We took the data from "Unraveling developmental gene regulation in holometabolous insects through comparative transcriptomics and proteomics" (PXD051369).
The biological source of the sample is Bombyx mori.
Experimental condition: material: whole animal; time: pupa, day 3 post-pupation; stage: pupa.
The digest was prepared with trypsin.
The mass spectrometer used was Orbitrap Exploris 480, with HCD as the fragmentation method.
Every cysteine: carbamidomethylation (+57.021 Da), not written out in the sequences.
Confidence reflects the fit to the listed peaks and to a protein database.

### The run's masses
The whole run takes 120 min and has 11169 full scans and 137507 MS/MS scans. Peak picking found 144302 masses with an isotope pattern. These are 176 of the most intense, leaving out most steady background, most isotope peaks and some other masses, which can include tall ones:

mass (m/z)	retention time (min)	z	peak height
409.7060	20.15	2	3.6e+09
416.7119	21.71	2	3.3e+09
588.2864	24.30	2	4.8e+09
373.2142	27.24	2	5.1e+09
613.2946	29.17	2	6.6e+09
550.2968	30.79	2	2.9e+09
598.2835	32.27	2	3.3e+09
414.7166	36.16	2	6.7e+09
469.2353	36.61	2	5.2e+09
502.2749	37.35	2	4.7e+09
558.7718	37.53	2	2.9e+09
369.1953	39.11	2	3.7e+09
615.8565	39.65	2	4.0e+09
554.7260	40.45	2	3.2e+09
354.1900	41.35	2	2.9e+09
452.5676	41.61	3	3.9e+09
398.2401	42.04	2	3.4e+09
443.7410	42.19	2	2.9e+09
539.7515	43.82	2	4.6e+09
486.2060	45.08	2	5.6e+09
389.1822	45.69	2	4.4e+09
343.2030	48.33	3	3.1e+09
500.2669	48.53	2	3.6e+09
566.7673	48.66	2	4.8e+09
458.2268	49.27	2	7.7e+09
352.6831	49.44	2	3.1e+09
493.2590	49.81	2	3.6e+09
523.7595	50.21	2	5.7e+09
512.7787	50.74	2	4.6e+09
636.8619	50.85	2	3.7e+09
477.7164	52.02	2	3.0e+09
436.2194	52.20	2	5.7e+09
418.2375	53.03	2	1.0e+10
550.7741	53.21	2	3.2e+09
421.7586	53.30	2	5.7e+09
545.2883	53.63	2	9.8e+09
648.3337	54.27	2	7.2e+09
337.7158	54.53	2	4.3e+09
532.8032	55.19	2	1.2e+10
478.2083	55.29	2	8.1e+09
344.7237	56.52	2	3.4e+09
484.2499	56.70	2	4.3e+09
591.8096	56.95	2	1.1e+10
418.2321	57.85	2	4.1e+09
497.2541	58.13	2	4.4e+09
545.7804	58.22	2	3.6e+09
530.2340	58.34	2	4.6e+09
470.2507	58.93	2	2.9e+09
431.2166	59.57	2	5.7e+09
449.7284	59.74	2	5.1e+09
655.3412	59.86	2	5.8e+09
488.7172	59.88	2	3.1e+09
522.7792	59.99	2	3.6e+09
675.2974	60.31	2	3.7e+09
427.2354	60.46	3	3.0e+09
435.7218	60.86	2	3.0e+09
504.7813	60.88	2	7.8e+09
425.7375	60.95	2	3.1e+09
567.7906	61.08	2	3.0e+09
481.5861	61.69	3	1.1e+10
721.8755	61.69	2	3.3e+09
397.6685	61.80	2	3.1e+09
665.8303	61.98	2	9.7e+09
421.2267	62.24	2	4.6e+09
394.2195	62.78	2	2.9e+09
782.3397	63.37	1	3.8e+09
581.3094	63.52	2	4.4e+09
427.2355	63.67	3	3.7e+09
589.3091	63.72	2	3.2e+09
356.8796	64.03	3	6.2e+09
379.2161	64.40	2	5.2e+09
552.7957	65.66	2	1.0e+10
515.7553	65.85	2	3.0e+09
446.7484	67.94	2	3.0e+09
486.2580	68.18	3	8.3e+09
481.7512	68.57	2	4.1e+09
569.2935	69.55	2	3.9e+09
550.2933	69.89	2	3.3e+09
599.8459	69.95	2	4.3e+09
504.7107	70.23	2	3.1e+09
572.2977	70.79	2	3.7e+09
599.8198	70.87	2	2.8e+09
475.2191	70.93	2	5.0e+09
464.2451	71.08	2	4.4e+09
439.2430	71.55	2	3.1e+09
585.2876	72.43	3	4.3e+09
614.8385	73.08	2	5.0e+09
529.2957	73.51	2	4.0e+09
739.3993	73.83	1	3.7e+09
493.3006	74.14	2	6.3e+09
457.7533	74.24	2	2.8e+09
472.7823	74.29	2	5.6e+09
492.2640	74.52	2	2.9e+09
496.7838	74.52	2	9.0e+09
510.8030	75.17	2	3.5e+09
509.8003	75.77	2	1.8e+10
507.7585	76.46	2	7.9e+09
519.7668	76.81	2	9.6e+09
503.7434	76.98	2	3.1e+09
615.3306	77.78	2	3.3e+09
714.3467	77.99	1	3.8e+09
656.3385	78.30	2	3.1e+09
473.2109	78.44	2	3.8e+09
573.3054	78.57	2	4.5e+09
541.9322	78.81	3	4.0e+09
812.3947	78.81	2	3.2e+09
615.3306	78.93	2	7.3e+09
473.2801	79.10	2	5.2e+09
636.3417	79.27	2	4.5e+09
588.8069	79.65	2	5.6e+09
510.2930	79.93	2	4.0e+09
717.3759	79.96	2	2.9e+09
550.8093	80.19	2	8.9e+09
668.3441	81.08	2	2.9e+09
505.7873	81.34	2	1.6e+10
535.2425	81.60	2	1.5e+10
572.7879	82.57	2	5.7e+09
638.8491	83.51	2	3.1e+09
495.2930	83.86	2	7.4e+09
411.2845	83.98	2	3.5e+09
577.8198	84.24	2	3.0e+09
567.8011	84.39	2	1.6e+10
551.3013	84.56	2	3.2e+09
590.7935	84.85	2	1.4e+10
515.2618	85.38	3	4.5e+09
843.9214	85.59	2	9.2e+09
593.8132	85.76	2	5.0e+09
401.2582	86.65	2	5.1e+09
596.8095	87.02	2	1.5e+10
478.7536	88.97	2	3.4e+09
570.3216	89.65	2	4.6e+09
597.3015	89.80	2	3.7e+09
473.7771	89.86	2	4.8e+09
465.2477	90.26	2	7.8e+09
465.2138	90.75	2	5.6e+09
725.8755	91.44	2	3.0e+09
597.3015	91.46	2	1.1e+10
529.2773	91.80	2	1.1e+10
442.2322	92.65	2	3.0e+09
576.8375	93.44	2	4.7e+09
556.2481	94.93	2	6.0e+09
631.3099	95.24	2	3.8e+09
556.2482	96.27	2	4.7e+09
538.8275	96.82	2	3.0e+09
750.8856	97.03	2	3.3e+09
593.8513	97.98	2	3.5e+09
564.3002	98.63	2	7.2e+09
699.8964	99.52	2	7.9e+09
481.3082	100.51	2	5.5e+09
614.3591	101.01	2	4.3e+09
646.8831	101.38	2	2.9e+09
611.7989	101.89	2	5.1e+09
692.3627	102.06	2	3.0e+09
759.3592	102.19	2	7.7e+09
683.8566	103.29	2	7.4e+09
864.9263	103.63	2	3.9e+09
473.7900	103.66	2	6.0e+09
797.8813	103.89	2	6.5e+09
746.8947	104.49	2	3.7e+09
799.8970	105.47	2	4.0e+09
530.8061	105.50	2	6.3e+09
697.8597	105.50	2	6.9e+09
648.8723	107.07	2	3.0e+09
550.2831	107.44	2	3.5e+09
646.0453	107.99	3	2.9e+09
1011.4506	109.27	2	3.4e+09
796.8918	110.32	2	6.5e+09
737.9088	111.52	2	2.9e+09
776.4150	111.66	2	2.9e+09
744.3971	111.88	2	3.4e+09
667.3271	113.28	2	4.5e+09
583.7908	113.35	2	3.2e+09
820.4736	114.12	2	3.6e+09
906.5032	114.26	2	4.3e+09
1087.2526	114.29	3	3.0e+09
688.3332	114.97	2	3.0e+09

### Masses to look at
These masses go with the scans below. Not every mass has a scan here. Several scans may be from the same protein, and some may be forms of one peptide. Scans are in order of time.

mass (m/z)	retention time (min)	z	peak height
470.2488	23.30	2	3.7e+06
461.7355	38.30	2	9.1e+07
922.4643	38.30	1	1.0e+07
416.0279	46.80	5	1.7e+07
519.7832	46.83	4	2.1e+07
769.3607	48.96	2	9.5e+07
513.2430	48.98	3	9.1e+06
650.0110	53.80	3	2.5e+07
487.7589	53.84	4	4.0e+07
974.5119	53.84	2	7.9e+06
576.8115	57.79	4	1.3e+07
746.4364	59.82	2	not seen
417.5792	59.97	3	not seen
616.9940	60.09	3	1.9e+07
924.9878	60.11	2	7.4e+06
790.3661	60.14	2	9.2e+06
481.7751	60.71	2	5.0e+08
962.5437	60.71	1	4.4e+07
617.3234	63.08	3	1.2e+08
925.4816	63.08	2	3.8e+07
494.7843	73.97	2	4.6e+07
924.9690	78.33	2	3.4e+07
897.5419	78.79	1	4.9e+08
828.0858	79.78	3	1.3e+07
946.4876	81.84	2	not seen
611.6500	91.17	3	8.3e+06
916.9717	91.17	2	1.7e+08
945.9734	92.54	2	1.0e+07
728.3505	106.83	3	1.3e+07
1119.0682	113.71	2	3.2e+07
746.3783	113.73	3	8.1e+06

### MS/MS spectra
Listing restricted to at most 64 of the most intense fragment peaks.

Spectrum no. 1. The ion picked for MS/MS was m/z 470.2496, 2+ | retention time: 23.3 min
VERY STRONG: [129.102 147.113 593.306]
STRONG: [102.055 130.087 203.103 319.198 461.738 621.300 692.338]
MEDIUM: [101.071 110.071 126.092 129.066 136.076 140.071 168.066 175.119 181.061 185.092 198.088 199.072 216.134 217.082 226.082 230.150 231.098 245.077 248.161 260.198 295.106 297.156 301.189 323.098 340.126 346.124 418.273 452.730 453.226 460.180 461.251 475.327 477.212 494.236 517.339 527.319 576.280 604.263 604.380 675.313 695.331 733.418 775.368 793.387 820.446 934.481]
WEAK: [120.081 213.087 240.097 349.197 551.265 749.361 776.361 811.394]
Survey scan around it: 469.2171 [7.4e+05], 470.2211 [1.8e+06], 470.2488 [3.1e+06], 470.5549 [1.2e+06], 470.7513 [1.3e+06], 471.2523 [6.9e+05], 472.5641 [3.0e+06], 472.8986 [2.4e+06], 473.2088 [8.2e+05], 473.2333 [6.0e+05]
Explained peaks:
147.11	y1 +K
248.16	y2 +T
811.39	y6
692.34	b5
793.39	b6 +T
129.10	y1-H2O
130.09	y1-NH3
230.15	y2-H2O
675.31	b5-NH3
775.37	b6-H2O
776.36	b6-NH3
461.25	p-H2O++
461.74	p-NH3++
102.06	E immonium
120.08	F immonium
Assignment: KFWTETK
P(correct): 40%
Runners-up: anything else - 60%
Protein: UDENN domain-containing protein (A0A8R2APZ1), if the peptide is right

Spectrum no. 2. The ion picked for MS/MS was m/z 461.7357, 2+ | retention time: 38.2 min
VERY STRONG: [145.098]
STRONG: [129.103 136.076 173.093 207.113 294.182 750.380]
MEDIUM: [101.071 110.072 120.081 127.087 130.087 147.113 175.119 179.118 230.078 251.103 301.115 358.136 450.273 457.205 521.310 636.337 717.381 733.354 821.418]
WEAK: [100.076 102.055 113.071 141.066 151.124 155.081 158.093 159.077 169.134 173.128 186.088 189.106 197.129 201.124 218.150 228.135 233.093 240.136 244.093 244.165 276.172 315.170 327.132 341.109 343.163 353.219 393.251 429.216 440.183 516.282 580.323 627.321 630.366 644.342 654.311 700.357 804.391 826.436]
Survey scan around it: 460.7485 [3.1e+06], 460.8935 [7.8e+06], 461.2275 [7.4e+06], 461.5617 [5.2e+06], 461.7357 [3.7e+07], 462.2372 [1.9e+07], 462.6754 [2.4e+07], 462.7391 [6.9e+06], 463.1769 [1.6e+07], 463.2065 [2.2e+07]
Explained peaks:
147.11	y1 +K
294.18	y2 +F
393.25	y3 +V
450.27	y4 +G
521.31	y5 +A
636.34	y6 +D
750.38	y7 +N
821.42	y8 +A
173.09	b2 +TA
129.10	y1-H2O
130.09	y1-NH3
276.17	y2-H2O
733.35	y7-NH3
804.39	y8-NH3
155.08	b2-H2O
145.10	a2
158.09	AN-CO internal
186.09	AN internal
228.14	AGV internal
230.08	ND internal
244.09	DAG internal
301.12	AND internal
343.16	DAGV internal
358.14	NDAG internal
120.08	F immonium
Assignment: TANDAGVFK
P(correct): 99%
Protein: Putative acetyl transferase (Bmat1, C6L8Q2)

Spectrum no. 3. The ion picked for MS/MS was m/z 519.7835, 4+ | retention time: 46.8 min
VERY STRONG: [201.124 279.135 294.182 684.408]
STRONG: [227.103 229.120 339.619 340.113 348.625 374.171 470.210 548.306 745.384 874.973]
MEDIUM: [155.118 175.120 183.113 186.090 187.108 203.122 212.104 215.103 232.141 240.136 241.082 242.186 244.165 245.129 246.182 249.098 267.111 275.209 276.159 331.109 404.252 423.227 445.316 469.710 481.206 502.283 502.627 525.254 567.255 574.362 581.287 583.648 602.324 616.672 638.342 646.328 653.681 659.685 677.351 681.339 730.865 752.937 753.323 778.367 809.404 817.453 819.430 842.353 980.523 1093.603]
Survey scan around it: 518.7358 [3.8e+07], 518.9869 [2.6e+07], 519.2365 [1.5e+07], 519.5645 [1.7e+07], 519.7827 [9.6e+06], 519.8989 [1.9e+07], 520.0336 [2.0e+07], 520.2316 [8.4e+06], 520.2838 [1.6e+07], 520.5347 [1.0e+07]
Explained peaks:
275.21	y2 +KK
445.32	y4 +GL
574.36	y5 +E
684.41	y12++
752.94	y13++ +H
817.45	y14++ +E
874.97	y15++ +D
583.65	y15+++
616.67	y16+++ +V
659.69	y17+++ +E
229.12	b2 +VE
980.52	y17-NH3++
201.12	a2
481.21	VDEH internal
Assignment: VEVDEHPRPQTTLEGLKK
P(correct): 99%
Protein: Putative acetyl transferase (Bmat1, C6L8Q2)

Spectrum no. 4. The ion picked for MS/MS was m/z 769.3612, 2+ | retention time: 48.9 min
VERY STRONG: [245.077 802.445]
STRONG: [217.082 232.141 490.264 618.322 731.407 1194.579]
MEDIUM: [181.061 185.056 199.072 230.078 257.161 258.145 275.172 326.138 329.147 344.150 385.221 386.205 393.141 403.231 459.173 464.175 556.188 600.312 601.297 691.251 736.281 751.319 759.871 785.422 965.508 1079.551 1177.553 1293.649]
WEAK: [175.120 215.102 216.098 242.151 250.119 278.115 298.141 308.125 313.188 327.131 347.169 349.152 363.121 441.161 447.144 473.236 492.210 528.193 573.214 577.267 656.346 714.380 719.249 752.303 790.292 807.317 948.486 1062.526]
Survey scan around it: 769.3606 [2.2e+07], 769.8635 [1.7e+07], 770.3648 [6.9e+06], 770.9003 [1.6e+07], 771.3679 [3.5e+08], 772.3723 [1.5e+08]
Explained peaks:
275.17	y2 +QK
403.23	y3 +Q
490.26	y4 +S
618.32	y5 +Q
731.41	y6 +L
802.45	y7 +A
965.51	y8 +Y
1079.55	y9 +N
1194.58	y10 +D
1293.65	y11 +V
245.08	b2 +DE
344.15	b3 +V
459.17	b4 +D
573.21	b5 +N
736.28	b6 +Y
807.32	b7 +A
257.16	y2-H2O
258.15	y2-NH3
385.22	y3-H2O
386.21	y3-NH3
473.24	y4-NH3
600.31	y5-H2O
601.30	y5-NH3
714.38	y6-NH3
785.42	y7-NH3
948.49	y8-NH3
1062.53	y9-NH3
1177.55	y10-NH3
326.14	b3-H2O
441.16	b4-H2O
556.19	b5-NH3
719.25	b6-NH3
790.29	b7-NH3
217.08	a2
215.10	VD internal
216.10	QS internal
230.08	DN internal
242.15	LQ internal
250.12	NY-CO internal
278.12	NY internal
313.19	ALQ internal
329.15	VDN internal
349.15	NYA internal
393.14	DNY internal
492.21	VDNY internal
Assignment: DEVDNYALQSQQK
P(correct): 99%
Protein: Putative acetyl transferase (Bmat1, C6L8Q2)

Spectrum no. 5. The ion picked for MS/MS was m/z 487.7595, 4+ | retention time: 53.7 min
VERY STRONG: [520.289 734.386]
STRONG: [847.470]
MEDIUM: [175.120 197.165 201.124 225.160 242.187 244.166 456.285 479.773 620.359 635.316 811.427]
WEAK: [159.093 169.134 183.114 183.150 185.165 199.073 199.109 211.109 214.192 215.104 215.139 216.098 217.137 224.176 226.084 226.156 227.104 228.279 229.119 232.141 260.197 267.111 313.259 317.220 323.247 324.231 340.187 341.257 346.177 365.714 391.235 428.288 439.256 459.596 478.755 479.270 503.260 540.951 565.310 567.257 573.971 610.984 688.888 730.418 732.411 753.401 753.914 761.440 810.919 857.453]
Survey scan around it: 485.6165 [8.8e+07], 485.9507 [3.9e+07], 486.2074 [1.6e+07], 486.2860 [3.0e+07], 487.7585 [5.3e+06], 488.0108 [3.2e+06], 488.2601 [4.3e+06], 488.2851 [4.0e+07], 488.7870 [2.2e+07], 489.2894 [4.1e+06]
Compared with scan 3, this peptide measures about 128.10 Da lighter. Recurring here: scan 3's b2. Shifted by that mass, divided by the ion's charge: that scan's y4 to 317.22 (y3 here), y12++ to 620.36 (y11++ here), y13++ to 688.89 (y12++ here), y14++ to 753.40 (y13++ here), y15++ to 810.92 (y14++ here).
Explained peaks:
260.20	y2 +LK
317.22	y3 +G
761.44	y7
620.36	y11++
688.89	y12++ +H
459.60	y12+++
753.40	y13++ +E
810.92	y14++ +D
540.95	y14+++
573.97	y15+++ +V
229.12	b2 +VE
211.11	b2-H2O
201.12	a2
811.43	y14++ iso1
Assignment: VEVDEHPRPQTTLEGLK
P(correct): 90%
Protein: Putative acetyl transferase (Bmat1, C6L8Q2)
Likely co-fragmented peptide: KIVDPFTR [z=2] - y1 175.12, b2 242.19, b3 341.26, b4 456.29, y4 520.29, y5 635.32, y6 734.39, y7 847.47

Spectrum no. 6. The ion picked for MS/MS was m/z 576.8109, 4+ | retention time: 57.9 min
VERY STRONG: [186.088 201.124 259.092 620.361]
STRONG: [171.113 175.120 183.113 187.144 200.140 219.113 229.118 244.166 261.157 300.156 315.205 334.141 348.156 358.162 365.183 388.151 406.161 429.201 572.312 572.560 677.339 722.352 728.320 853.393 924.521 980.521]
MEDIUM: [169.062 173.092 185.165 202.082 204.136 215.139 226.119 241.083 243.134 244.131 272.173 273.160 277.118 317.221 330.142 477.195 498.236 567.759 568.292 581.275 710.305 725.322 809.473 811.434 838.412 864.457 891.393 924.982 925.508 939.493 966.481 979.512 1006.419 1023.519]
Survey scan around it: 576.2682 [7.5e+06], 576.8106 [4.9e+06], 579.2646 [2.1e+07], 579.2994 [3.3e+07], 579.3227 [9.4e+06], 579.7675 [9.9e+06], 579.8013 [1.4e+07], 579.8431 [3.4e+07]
Explained peaks: no ion series assigned
Assignment: no reliable match

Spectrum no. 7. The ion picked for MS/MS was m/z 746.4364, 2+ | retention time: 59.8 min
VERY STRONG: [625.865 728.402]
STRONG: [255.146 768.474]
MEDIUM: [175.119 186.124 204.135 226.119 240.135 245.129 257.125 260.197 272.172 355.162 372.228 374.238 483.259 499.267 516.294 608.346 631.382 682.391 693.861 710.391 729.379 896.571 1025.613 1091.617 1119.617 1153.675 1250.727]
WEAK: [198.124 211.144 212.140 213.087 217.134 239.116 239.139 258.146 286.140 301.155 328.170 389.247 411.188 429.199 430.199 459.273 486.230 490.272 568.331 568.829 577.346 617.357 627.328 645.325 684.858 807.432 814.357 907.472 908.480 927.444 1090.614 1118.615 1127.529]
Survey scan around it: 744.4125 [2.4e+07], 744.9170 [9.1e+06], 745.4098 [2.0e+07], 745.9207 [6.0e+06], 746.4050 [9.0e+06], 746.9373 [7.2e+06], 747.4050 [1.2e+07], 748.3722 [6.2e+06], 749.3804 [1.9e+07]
Explained peaks:
175.12	y1 +R
459.27	y4 +GIN
768.47	y7 +PVL
896.57	y8 +K
1025.61	y9 +E
1153.68	y10 +Q
577.35	y10++
1250.73	y11 +P
625.87	y11++
568.33	y10-H2O++
568.83	y10-NH3++
617.36	y11-NH3++
355.16	PQE internal
483.26	PQEK internal
Assignment: AGIPQEKPVLGINR
P(correct): 99%
Protein: Putative acetyl transferase (Bmat1, C6L8Q2)

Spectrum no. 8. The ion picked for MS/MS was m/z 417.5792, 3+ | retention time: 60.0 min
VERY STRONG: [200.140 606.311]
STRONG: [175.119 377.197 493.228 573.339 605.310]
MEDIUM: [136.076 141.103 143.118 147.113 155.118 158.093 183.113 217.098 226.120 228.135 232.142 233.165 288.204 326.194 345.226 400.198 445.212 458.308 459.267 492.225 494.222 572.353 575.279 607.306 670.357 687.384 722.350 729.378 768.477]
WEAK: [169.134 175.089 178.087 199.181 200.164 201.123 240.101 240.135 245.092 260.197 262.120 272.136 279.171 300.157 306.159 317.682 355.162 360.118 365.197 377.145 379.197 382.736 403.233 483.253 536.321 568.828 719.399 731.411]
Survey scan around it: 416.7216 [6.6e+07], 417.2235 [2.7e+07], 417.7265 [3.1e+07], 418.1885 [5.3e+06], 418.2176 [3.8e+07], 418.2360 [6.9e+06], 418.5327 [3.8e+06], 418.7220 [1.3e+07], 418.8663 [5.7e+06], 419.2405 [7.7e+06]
Relative to scan 7, the neutral mass is about 241.14 Da lighter. The peaks in common include scan 7's y1, y4 and y7.
Explained peaks:
175.12	y1 +R
459.27	y4 +GIN
572.35	y5 +L
768.48	y7 +PV
226.12	b2 +PQ
355.16	b3 +E
483.25	b4 +K
158.09	y1-NH3
272.14	y2-NH3
568.83	y10-NH3++
Assignment: PQEKPVLGINR
P(correct): 85%
Runners-up: anything else - 15%
Protein: Putative acetyl transferase (Bmat1, C6L8Q2)

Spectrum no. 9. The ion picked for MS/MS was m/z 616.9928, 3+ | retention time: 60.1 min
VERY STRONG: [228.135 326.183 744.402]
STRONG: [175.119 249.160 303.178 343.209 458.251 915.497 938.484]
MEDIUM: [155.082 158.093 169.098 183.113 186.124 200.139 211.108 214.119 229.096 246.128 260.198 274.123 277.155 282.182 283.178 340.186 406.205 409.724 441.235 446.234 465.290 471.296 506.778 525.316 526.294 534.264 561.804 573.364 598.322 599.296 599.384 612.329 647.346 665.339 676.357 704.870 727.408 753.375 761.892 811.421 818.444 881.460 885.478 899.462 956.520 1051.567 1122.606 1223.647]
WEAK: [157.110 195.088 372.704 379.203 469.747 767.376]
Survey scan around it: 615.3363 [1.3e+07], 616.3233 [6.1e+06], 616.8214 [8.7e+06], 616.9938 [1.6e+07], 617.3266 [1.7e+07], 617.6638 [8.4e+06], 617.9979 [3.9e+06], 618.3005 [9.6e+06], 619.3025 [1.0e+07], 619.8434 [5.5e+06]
Explained peaks:
175.12	y1 +R
406.21	y4 +SGS
534.26	y6 +GA
647.35	y7 +L
744.40	y8 +P
372.70	y8++
881.46	y9 +H
441.24	y9++
938.48	y10 +G
469.75	y10++
1051.57	y11 +L
1122.61	y12 +A
561.80	y12++
1223.65	y13 +T
612.33	y13++
676.36	y15++ +GA
704.87	y16++ +G
761.89	y17++ +N
811.42	y18++ +V
228.14	b2 +LN
157.11	y1-H2O
158.09	y1-NH3
753.38	y17-NH3++
211.11	b2-NH3
200.14	a2
186.12	NV-CO internal
195.09	GH internal
214.12	NV internal
229.10	NGG internal
Assignment: LNVNGGATALGHPLGASGSR
P(correct): 99%
Protein: Putative acetyl transferase (Bmat1, C6L8Q2)

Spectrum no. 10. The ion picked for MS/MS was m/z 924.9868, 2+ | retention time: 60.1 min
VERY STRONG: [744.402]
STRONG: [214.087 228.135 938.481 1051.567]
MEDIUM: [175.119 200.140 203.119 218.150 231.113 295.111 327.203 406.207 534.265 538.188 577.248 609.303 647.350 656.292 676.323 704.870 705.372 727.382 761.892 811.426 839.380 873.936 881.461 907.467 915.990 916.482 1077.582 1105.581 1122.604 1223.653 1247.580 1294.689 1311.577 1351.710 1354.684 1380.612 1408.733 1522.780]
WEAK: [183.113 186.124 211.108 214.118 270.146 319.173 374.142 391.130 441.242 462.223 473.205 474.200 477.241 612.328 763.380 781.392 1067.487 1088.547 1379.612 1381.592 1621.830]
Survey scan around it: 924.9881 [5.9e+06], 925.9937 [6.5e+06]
The same neutral mass as scan 9, in a different charge state and at about the same time. Recurring here: scan 9's y10, y11, y12, y13, y13++, y16++, y17++ and y18++.
Explained peaks:
175.12	y1 +R
319.17	y3 +GS
406.21	y4 +S
477.24	y5 +A
534.27	y6 +G
647.35	y7 +L
744.40	y8 +P
881.46	y9 +H
938.48	y10 +G
1051.57	y11 +L
1122.60	y12 +A
1223.65	y13 +T
612.33	y13++
1294.69	y14 +A
1351.71	y15 +G
1408.73	y16 +G
704.87	y16++
1522.78	y17 +N
761.89	y17++
811.43	y18++ +V
228.14	b2 +LN
327.20	b3 +V
441.24	b4 +N
727.38	b8
1105.58	b12
211.11	b2-NH3
609.30	b7-NH3
781.39	b9-NH3
1088.55	b12-NH3
200.14	a2
1077.58	a12
915.99	p-H2O++
916.48	p-NH3++
186.12	NV-CO internal
214.12	NV internal
705.37	y16++ iso1
Assignment: LNVNGGATALGHPLGASGSR
P(correct): 99%
Protein: Putative acetyl transferase (Bmat1, C6L8Q2)

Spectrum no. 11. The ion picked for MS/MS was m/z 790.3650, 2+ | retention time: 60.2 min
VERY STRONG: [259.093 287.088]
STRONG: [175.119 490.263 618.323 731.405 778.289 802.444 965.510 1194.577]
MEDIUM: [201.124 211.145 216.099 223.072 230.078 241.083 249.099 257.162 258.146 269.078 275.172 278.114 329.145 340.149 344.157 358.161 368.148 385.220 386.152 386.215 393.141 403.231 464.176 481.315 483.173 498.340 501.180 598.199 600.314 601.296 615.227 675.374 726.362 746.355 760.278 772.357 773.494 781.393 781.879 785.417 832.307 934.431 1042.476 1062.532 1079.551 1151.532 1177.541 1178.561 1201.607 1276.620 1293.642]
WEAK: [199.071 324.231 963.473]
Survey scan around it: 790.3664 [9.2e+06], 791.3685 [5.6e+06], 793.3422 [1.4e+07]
Relative to scan 4, this peptide measures about 42.01 Da heavier. The peaks in common include scan 4's y4, y5, y6, y7, y8, y9, y10 and y11. Shifted by that mass: that scan's b2 to 287.09, b3 to 386.15, b4 to 501.18, b5 to 615.23, b6 to 778.29.
Explained peaks:
275.17	y2 +QK
403.23	y3 +Q
490.26	y4 +S
618.32	y5 +Q
731.41	y6 +L
802.44	y7 +A
965.51	y8 +Y
1079.55	y9 +N
1194.58	y10 +D
1293.64	y11 +V
287.09	b2 +[Acetyl]-DE
386.15	b3 +V
501.18	b4 +D
615.23	b5 +N
778.29	b6 +Y
257.16	y2-H2O
258.15	y2-NH3
385.22	y3-H2O
600.31	y5-H2O
601.30	y5-NH3
785.42	y7-NH3
1062.53	y9-NH3
1177.54	y10-NH3
1276.62	y11-NH3
269.08	b2-H2O
368.15	b3-H2O
483.17	b4-H2O
598.20	b5-NH3
760.28	b6-H2O
832.31	b7-NH3
259.09	a2
358.16	a3
216.10	QS internal
230.08	DN internal
278.11	NY internal
329.15	VDN internal
344.16	QSQ internal
393.14	DNY internal
464.18	DNYA internal
Assignment: [Acetyl]-DEVDNYALQSQQK
P(correct): 75%
Runners-up: anything else - 25%
Protein: Putative acetyl transferase (Bmat1, C6L8Q2), if the peptide is right

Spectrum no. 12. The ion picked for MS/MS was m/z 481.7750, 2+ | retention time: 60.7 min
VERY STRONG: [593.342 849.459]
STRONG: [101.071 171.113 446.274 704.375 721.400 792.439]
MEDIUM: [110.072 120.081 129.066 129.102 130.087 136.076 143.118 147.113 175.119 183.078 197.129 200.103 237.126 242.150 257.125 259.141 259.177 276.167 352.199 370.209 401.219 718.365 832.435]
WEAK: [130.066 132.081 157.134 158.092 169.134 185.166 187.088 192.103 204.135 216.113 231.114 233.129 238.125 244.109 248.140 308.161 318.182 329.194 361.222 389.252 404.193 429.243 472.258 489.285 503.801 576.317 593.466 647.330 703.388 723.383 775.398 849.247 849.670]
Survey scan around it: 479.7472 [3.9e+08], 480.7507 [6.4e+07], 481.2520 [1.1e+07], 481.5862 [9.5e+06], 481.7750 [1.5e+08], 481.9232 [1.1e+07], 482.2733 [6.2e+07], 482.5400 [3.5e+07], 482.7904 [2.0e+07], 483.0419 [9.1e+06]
Explained peaks:
175.12	y1 +R
276.17	y2 +T
389.25	y3 +I
446.27	y4 +G
593.34	y5 +F
721.40	y6 +Q
792.44	y7 +A
849.46	y8 +G
171.11	b2 +LG
242.15	b3 +A
370.21	b4 +Q
158.09	y1-NH3
259.14	y2-NH3
429.24	y4-NH3
576.32	y5-NH3
703.39	y6-H2O
704.38	y6-NH3
832.44	y8-NH3
352.20	b4-H2O
143.12	a2
129.07	GA internal
200.10	AQ internal
257.13	GAQ internal
318.18	FGI internal
404.19	GAQF internal
101.07	Q immonium
120.08	F immonium
Assignment: LGAQFGITR
P(correct): 99%
Protein: Putative acetyl transferase (Bmat1, C6L8Q2)

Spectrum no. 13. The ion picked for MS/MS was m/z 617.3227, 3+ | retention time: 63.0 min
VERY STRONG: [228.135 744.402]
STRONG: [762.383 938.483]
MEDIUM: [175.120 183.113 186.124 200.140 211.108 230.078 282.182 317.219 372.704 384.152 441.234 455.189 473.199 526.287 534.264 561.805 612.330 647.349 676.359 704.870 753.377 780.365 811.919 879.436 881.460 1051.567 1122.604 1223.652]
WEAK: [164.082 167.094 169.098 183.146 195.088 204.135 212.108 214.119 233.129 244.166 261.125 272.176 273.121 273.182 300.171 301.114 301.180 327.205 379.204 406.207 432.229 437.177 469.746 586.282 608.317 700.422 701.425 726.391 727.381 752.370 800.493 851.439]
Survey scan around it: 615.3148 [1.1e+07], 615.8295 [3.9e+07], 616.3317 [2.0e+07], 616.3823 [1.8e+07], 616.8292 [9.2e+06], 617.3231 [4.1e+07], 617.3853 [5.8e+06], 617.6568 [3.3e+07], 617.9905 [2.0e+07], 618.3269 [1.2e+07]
Relative to scan 10, this peptide measures about 0.99 Da heavier. Shared peaks include scan 10's y8, y9, y10, y11, y12, y13, y13++ and y16++. Shifted by that mass, divided by the ion's charge: scan 10's y17++ to 762.38, y18++ to 811.92.
Explained peaks:
175.12	y1 +R
406.21	y4 +SGS
534.26	y6 +GA
647.35	y7 +L
744.40	y8 +P
372.70	y8++
881.46	y9 +H
441.23	y9++
938.48	y10 +G
469.75	y10++
1051.57	y11 +L
526.29	y11++
1122.60	y12 +A
561.81	y12++
1223.65	y13 +T
612.33	y13++
676.36	y15++ +GA
704.87	y16++ +G
762.38	y17++ +N[Deamidated]
811.92	y18++ +V
228.14	b2 +LN
327.21	b3 +V
726.39	y8-H2O
727.38	y8-NH3
432.23	y9-H2O++
753.38	y17-H2O++
211.11	b2-NH3
200.14	a2
167.09	GH-CO internal
186.12	NV-CO internal
195.09	GH internal
214.12	NV internal
230.08	N[Deamidated]GG internal
273.12	GASG internal
301.11	N[Deamidated]GGA internal
Assignment: LNVN[Deamidated]GGATALGHPLGASGSR
P(correct): 99%
Protein: Putative acetyl transferase (Bmat1, C6L8Q2)

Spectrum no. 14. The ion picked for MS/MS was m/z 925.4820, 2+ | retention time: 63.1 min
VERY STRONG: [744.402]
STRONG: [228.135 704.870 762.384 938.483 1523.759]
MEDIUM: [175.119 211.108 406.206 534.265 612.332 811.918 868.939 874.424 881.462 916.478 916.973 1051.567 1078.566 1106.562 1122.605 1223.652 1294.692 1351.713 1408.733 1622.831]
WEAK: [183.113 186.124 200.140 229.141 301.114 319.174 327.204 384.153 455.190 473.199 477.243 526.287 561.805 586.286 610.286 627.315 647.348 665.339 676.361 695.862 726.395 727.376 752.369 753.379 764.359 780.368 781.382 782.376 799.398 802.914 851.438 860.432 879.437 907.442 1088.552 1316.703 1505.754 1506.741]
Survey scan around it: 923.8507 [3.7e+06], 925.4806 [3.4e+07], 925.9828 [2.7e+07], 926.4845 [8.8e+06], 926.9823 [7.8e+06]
The same neutral mass as scan 13, in a different charge state and at about the same time. Shared peaks include scan 13's y12, y12++, y13, y13++, y15++, y16++, y17++ and y18++.
Explained peaks:
175.12	y1 +R
319.17	y3 +GS
406.21	y4 +S
477.24	y5 +A
534.27	y6 +G
647.35	y7 +L
744.40	y8 +P
881.46	y9 +H
938.48	y10 +G
1051.57	y11 +L
526.29	y11++
1122.61	y12 +A
561.81	y12++
1223.65	y13 +T
612.33	y13++
1294.69	y14 +A
1351.71	y15 +G
676.36	y15++
1408.73	y16 +G
704.87	y16++
1523.76	y17 +N[Deamidated]
762.38	y17++
1622.83	y18 +V
811.92	y18++
868.94	y19++ +N
228.14	b2 +LN
327.20	b3 +V
627.32	b7
799.40	b9 +TA
1106.56	b12 +LGH
1316.70	b14 +PL
726.40	y8-H2O
727.38	y8-NH3
695.86	y16-H2O++
1505.75	y17-H2O
1506.74	y17-NH3
753.38	y17-H2O++
802.91	y18-H2O++
860.43	y19-NH3++
211.11	b2-NH3
610.29	b7-NH3
781.38	b9-H2O
782.38	b9-NH3
1088.55	b12-H2O
200.14	a2
1078.57	a12
916.48	p-H2O++
916.97	p-NH3++
301.11	N[Deamidated]GGA internal
Assignment: LNVN[Deamidated]GGATALGHPLGASGSR
P(correct): 99%
Protein: Putative acetyl transferase (Bmat1, C6L8Q2)

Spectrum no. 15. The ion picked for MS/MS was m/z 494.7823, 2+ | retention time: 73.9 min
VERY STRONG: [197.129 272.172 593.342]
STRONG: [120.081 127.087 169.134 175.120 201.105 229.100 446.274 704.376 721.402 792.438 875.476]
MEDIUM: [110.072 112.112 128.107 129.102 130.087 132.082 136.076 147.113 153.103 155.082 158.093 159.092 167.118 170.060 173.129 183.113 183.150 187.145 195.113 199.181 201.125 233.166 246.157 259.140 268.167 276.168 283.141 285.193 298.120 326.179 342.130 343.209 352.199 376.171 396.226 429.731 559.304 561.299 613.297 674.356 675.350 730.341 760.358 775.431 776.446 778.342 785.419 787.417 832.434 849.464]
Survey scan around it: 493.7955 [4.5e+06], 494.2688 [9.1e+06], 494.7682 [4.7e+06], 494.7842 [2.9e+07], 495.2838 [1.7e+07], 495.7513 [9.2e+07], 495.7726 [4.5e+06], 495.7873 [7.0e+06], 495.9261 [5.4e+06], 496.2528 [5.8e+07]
Against scan 12, this peptide measures about 26.01 Da heavier. Shared peaks include that scan's y1, y2, y4, y5, y6, y7 and y8. Shifted by that mass: scan 12's b2 to 197.13, b3 to 268.17, b4 to 396.23.
Explained peaks:
175.12	y1 +R
276.17	y2 +T
446.27	y4 +GI
593.34	y5 +F
721.40	y6 +Q
792.44	y7 +A
849.46	y8 +G
197.13	b2 +[Delta:H(2)C(2)]-LG
268.17	b3 +A
396.23	b4 +Q
158.09	y1-NH3
259.14	y2-NH3
704.38	y6-NH3
352.20	y6-H2O++
832.43	y8-NH3
112.11	a1
169.13	a2
120.08	F immonium
Assignment: [Delta:H(2)C(2)]-LGAQFGITR
P(correct): 90%
Protein: Putative acetyl transferase (Bmat1, C6L8Q2)

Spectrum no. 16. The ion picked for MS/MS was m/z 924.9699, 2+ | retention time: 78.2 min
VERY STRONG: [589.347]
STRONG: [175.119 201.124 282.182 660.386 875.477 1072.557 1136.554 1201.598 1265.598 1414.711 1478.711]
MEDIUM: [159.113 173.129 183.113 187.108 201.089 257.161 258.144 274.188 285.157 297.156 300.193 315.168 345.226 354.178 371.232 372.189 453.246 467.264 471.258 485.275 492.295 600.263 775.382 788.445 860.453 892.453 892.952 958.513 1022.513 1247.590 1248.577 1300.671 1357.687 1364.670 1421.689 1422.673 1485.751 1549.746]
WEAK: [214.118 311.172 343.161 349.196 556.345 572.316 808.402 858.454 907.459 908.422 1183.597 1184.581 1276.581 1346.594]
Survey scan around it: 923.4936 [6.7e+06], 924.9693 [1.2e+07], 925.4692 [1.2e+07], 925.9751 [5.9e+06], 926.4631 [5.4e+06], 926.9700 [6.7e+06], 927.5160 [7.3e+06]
Explained peaks:
175.12	y1 +R
274.19	y2 +V
345.23	y3 +A
492.30	y4 +F
589.35	y5 +P
660.39	y6 +A
788.45	y7 +Q
875.48	y8 +S
1022.51	y9 +M[Oxidation]
1136.55	y10 +N
1265.60	y11 +E
1364.67	y12 +V
1421.69	y13 +G
1478.71	y14 +G
1549.75	y15 +A
775.38	y15++
201.12	b2 +IS
300.19	b3 +V
371.23	b4 +A
485.28	b6 +GG
257.16	y2-NH3
572.32	y5-NH3
858.45	y8-NH3
958.51	y9-CH4SO
1072.56	y10-CH4SO
1201.60	y11-CH4SO
1247.59	y11-H2O
1248.58	y11-NH3
1300.67	y12-CH4SO
1357.69	y13-CH4SO
1414.71	y14-CH4SO
1485.75	y15-CH4SO
183.11	b2-H2O
282.18	b3-H2O
467.26	b6-H2O
173.13	a2
159.11	SV-CO internal
187.11	SV internal
214.12	GGV internal
258.14	SVA internal
285.16	VAGG internal
297.16	QAP internal
315.17	SVAG internal
343.16	VEN internal
Assignment: ISVAGGVENM[Oxidation]SQAPFAVR
P(correct): 99%
Protein: Putative acetyl transferase (Bmat1, C6L8Q2)

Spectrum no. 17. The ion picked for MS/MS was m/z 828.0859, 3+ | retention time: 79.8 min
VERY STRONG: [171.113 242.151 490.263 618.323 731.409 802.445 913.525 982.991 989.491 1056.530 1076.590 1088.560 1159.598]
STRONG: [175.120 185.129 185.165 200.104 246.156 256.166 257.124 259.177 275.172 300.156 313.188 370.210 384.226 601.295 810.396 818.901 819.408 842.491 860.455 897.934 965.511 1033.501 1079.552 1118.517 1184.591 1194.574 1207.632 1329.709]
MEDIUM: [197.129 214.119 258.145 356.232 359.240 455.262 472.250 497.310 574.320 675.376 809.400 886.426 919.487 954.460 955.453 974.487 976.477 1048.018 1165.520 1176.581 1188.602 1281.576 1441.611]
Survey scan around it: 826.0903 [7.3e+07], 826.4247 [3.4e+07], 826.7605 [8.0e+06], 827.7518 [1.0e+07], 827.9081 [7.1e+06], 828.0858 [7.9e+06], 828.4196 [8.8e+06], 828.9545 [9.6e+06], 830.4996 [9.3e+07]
Explained peaks:
275.17	y2 +QK
490.26	y4 +SQ
618.32	y5 +Q
731.41	y6 +L
802.45	y7 +A
965.51	y8 +Y
1079.55	y9 +N
1194.57	y10 +D
897.93	y15++
982.99	y17++ +GI
1056.53	y18++ +F
1184.59	y21++ +GAQ
171.11	b2 +LG
242.15	b3 +A
370.21	b4 +Q
1188.60	b11
258.15	y2-NH3
472.25	y4-H2O
601.30	y5-NH3
1048.02	y18-NH3++
185.13	AL internal
200.10	AQ internal
257.12	QQ internal
313.19	ALQ internal
Assignment: LGAQFGITRDEVDNYALQSQQK isolated at M+1
P(correct): 99%
Protein: Putative acetyl transferase (Bmat1, C6L8Q2)

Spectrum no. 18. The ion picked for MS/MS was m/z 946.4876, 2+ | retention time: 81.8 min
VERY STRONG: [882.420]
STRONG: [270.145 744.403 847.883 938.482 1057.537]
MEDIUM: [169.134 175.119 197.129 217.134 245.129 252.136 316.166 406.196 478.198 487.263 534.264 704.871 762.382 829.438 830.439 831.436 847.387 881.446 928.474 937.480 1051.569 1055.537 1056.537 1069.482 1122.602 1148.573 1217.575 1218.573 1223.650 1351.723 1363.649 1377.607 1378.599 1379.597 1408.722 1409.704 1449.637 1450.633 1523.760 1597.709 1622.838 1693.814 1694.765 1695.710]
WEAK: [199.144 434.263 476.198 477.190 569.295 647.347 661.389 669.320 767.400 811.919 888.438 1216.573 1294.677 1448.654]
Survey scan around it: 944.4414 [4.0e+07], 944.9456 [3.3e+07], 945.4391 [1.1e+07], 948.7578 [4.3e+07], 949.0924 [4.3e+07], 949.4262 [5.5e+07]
Relative to scan 10, the neutral mass is about 43.00 Da heavier. The peaks in common include scan 10's y10, y11, y12, y13, y14, y15, y16 and y16++. Shifted by that mass: that scan's b12 to 1148.57.
Explained peaks:
175.12	y1 +R
534.26	y6
647.35	y7 +L
744.40	y8 +P
881.45	y9 +H
938.48	y10 +G
1051.57	y11 +L
1122.60	y12 +A
1223.65	y13 +T
1294.68	y14 +A
1351.72	y15 +G
1408.72	y16 +G
704.87	y16++
669.32	b7
1148.57	b12
245.13	y2-NH3
937.48	p-H2O++
Assignment: [Carbamyl]-LNVNGGATALGHPLGASGSR
P(correct): 80%
Runners-up: anything else - 20%
Protein: Putative acetyl transferase (Bmat1, C6L8Q2), if the peptide is right

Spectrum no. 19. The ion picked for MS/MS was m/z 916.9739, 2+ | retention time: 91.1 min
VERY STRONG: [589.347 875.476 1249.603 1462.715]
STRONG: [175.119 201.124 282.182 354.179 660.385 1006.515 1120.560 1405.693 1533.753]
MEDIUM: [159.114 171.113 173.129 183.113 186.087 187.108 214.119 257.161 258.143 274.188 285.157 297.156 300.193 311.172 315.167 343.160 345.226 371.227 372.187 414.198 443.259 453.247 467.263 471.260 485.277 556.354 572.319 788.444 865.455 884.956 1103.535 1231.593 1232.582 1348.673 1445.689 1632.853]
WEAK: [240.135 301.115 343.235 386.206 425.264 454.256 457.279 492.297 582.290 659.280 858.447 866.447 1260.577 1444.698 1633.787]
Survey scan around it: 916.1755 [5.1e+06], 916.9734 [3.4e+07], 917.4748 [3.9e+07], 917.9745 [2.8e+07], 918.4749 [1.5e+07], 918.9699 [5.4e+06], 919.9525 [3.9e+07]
Compared with scan 16, the neutral mass is about 15.99 Da lighter. Shared peaks include scan 16's y1, y2, y3, y4, y5, y6, y7 and y8. Shifted by that mass: scan 16's y9 to 1006.52, y10 to 1120.56, y11 to 1249.60, y12 to 1348.67, y13 to 1405.69.
Explained peaks:
175.12	y1 +R
274.19	y2 +V
345.23	y3 +A
492.30	y4 +F
589.35	y5 +P
660.39	y6 +A
788.44	y7 +Q
875.48	y8 +S
1006.52	y9 +M
1120.56	y10 +N
1249.60	y11 +E
1348.67	y12 +V
1405.69	y13 +G
1462.72	y14 +G
1533.75	y15 +A
201.12	b2 +IS
300.19	b3 +V
371.23	b4 +A
485.28	b6 +GG
257.16	y2-NH3
572.32	y5-NH3
858.45	y8-NH3
1103.54	y10-NH3
1231.59	y11-H2O
1232.58	y11-NH3
1444.70	y14-H2O
1445.69	y14-NH3
183.11	b2-H2O
282.18	b3-H2O
467.26	b6-H2O
173.13	a2
343.24	a4
457.28	a6
159.11	SV-CO internal
171.11	VA internal
186.09	AGG internal
187.11	SV internal
214.12	GGV internal
285.16	VAGG internal
297.16	QAP internal
315.17	SVAG internal
343.16	VEN internal
Assignment: ISVAGGVENMSQAPFAVR
P(correct): 99%
Protein: Putative acetyl transferase (Bmat1, C6L8Q2)

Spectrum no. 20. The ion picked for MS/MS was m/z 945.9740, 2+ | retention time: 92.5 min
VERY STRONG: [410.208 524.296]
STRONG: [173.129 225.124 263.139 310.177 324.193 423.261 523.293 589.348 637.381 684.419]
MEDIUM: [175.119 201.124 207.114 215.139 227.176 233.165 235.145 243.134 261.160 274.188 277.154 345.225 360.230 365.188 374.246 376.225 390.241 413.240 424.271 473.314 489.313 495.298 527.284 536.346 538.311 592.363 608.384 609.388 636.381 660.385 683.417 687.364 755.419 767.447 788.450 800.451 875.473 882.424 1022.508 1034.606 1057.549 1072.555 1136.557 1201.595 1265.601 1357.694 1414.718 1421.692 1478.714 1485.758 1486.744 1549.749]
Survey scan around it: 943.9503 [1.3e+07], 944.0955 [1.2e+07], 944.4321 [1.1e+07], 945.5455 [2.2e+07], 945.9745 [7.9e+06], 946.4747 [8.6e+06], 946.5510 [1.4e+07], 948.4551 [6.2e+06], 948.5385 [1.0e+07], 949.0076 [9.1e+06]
Against scan 16, the neutral mass is about 42.01 Da heavier. The peaks in common include that scan's y7, y8, y9, y10, y11, y13, y14 and y15. Shifted by that mass: scan 16's b2 to 243.13, b4 to 413.24, b6 to 527.28.
Explained peaks:
175.12	y1 +R
274.19	y2 +V
345.23	y3 +A
589.35	y5 +PF
660.39	y6 +A
788.45	y7 +Q
875.47	y8 +S
1022.51	y9 +M[Oxidation]
1136.56	y10 +N
1265.60	y11 +E
1421.69	y13 +GV
1478.71	y14 +G
1549.75	y15 +A
243.13	b2 +[Acetyl]-IS
413.24	b4 +VA
527.28	b6 +GG
1072.56	y10-CH4SO
1201.60	y11-CH4SO
1357.69	y13-CH4SO
1414.72	y14-CH4SO
1485.76	y15-CH4SO
225.12	b2-H2O
324.19	b3-H2O
215.14	a2
Assignment: [Acetyl]-ISVAGGVENM[Oxidation]SQAPFAVR
P(correct): 85%
Runners-up: anything else - 15%
Protein: Putative acetyl transferase (Bmat1, C6L8Q2)

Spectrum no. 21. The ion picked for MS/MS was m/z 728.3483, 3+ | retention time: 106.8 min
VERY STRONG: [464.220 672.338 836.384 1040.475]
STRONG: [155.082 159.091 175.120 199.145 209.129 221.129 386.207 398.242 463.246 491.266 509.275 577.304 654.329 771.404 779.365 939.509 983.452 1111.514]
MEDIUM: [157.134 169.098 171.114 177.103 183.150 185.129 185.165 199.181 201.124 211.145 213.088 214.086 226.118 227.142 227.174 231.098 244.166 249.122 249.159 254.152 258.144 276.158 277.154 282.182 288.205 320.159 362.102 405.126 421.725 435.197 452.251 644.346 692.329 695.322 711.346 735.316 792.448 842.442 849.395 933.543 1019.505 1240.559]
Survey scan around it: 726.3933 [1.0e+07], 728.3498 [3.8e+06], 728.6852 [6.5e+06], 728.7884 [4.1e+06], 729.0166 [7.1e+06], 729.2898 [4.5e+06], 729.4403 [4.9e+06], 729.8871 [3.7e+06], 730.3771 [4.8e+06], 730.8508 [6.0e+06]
Explained peaks: no ion series assigned
Assignment: unknown

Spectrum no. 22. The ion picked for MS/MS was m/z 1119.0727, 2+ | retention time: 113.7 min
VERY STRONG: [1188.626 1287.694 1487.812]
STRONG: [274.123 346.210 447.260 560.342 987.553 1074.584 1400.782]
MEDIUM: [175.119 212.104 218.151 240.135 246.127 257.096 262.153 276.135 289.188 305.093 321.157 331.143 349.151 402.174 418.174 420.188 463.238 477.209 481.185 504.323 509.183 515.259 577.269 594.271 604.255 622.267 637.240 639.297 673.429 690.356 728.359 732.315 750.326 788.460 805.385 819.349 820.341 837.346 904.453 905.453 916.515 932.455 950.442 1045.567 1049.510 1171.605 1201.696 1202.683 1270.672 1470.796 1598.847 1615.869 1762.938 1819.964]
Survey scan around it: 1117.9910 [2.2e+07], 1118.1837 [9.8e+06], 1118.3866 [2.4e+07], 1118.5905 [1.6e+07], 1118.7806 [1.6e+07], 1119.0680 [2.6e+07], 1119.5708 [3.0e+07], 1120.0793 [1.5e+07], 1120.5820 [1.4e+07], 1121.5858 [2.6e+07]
Explained peaks:
218.15	y2 +AK
289.19	y3 +A
346.21	y4 +G
447.26	y5 +T
560.34	y6 +L
673.43	y7 +I
788.46	y8 +D
916.52	y9 +Q
987.55	y10 +A
1074.58	y11 +S
1188.63	y12 +N
1287.69	y13 +V
1400.78	y14 +I
1487.81	y15 +S
1615.87	y16 +Q
1762.94	y17 +F
1819.96	y18 +G
274.12	b2 +LC
331.14	b3 +G
418.17	b4 +S
622.27	b6 +GF
750.33	b7 +Q
950.44	b9 +SI
1049.51	b10 +V
1171.61	y12-NH3
1270.67	y13-NH3
1470.80	y15-NH3
1598.85	y16-NH3
604.26	b6-H2O
732.32	b7-H2O
819.35	b8-H2O
246.13	a2
594.27	a6
276.14	FQ internal
305.09	CGS internal
349.15	GSGF internal
420.19	SGFQ internal
Assignment: LCGSGFQSIVNSAQDILTGAAK
P(correct): 90%
Protein: Putative acetyl transferase (Bmat1, C6L8Q2)

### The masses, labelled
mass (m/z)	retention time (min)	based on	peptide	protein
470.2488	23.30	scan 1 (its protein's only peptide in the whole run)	KFWTETK (only a guess)	UDENN domain-containing protein (A0A8R2APZ1), if the peptide is right (rests on one peptide)
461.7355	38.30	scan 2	TANDAGVFK	Bmat1
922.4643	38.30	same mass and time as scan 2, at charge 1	TANDAGVFK	Bmat1
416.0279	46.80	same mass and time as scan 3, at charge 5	VEVDEHPRPQTTLEGLKK	Bmat1
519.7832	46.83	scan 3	VEVDEHPRPQTTLEGLKK	Bmat1
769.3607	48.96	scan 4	DEVDNYALQSQQK	Bmat1
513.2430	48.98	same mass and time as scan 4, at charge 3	DEVDNYALQSQQK	Bmat1
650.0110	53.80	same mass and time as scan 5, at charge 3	VEVDEHPRPQTTLEGLK	Bmat1
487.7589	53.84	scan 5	VEVDEHPRPQTTLEGLK	Bmat1
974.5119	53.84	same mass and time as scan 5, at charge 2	VEVDEHPRPQTTLEGLK	Bmat1
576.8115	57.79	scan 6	unknown	-
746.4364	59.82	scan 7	AGIPQEKPVLGINR	Bmat1
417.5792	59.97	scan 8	PQEKPVLGINR	Bmat1
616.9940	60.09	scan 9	LNVNGGATALGHPLGASGSR	Bmat1
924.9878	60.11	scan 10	LNVNGGATALGHPLGASGSR	Bmat1
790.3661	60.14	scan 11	[Acetyl]-DEVDNYALQSQQK (uncertain)	Bmat1, if the peptide is right
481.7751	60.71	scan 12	LGAQFGITR	Bmat1
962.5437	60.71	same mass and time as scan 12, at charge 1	LGAQFGITR	Bmat1
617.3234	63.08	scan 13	LNVN[Deamidated]GGATALGHPLGASGSR	Bmat1
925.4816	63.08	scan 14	LNVN[Deamidated]GGATALGHPLGASGSR	Bmat1
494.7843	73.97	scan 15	[Delta:H(2)C(2)]-LGAQFGITR	Bmat1
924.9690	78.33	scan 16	ISVAGGVENM[Oxidation]SQAPFAVR	Bmat1
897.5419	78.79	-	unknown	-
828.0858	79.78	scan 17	LGAQFGITRDEVDNYALQSQQK isolated at M+1	Bmat1
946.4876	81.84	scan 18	[Carbamyl]-LNVNGGATALGHPLGASGSR (uncertain)	Bmat1, if the peptide is right
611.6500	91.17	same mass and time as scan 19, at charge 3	ISVAGGVENMSQAPFAVR	Bmat1
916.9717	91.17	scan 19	ISVAGGVENMSQAPFAVR	Bmat1
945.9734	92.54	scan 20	[Acetyl]-ISVAGGVENM[Oxidation]SQAPFAVR	Bmat1
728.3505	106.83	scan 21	unknown	-
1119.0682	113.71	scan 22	LCGSGFQSIVNSAQDILTGAAK	Bmat1
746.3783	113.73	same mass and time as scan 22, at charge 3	LCGSGFQSIVNSAQDILTGAAK	Bmat1

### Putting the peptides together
- Scans 2, 3, 4, 5, 7, 8, 9, 10, 12, 13, 14, 15, 16, 17, 19, 20 and 22: 11 peptides of Putative acetyl transferase (Bmat1, C6L8Q2). These scans cover residues 79-132, 170-191, 194-202, 219-236 and 341-360 of its 396 residues. Scans 11 and 18 may belong here too.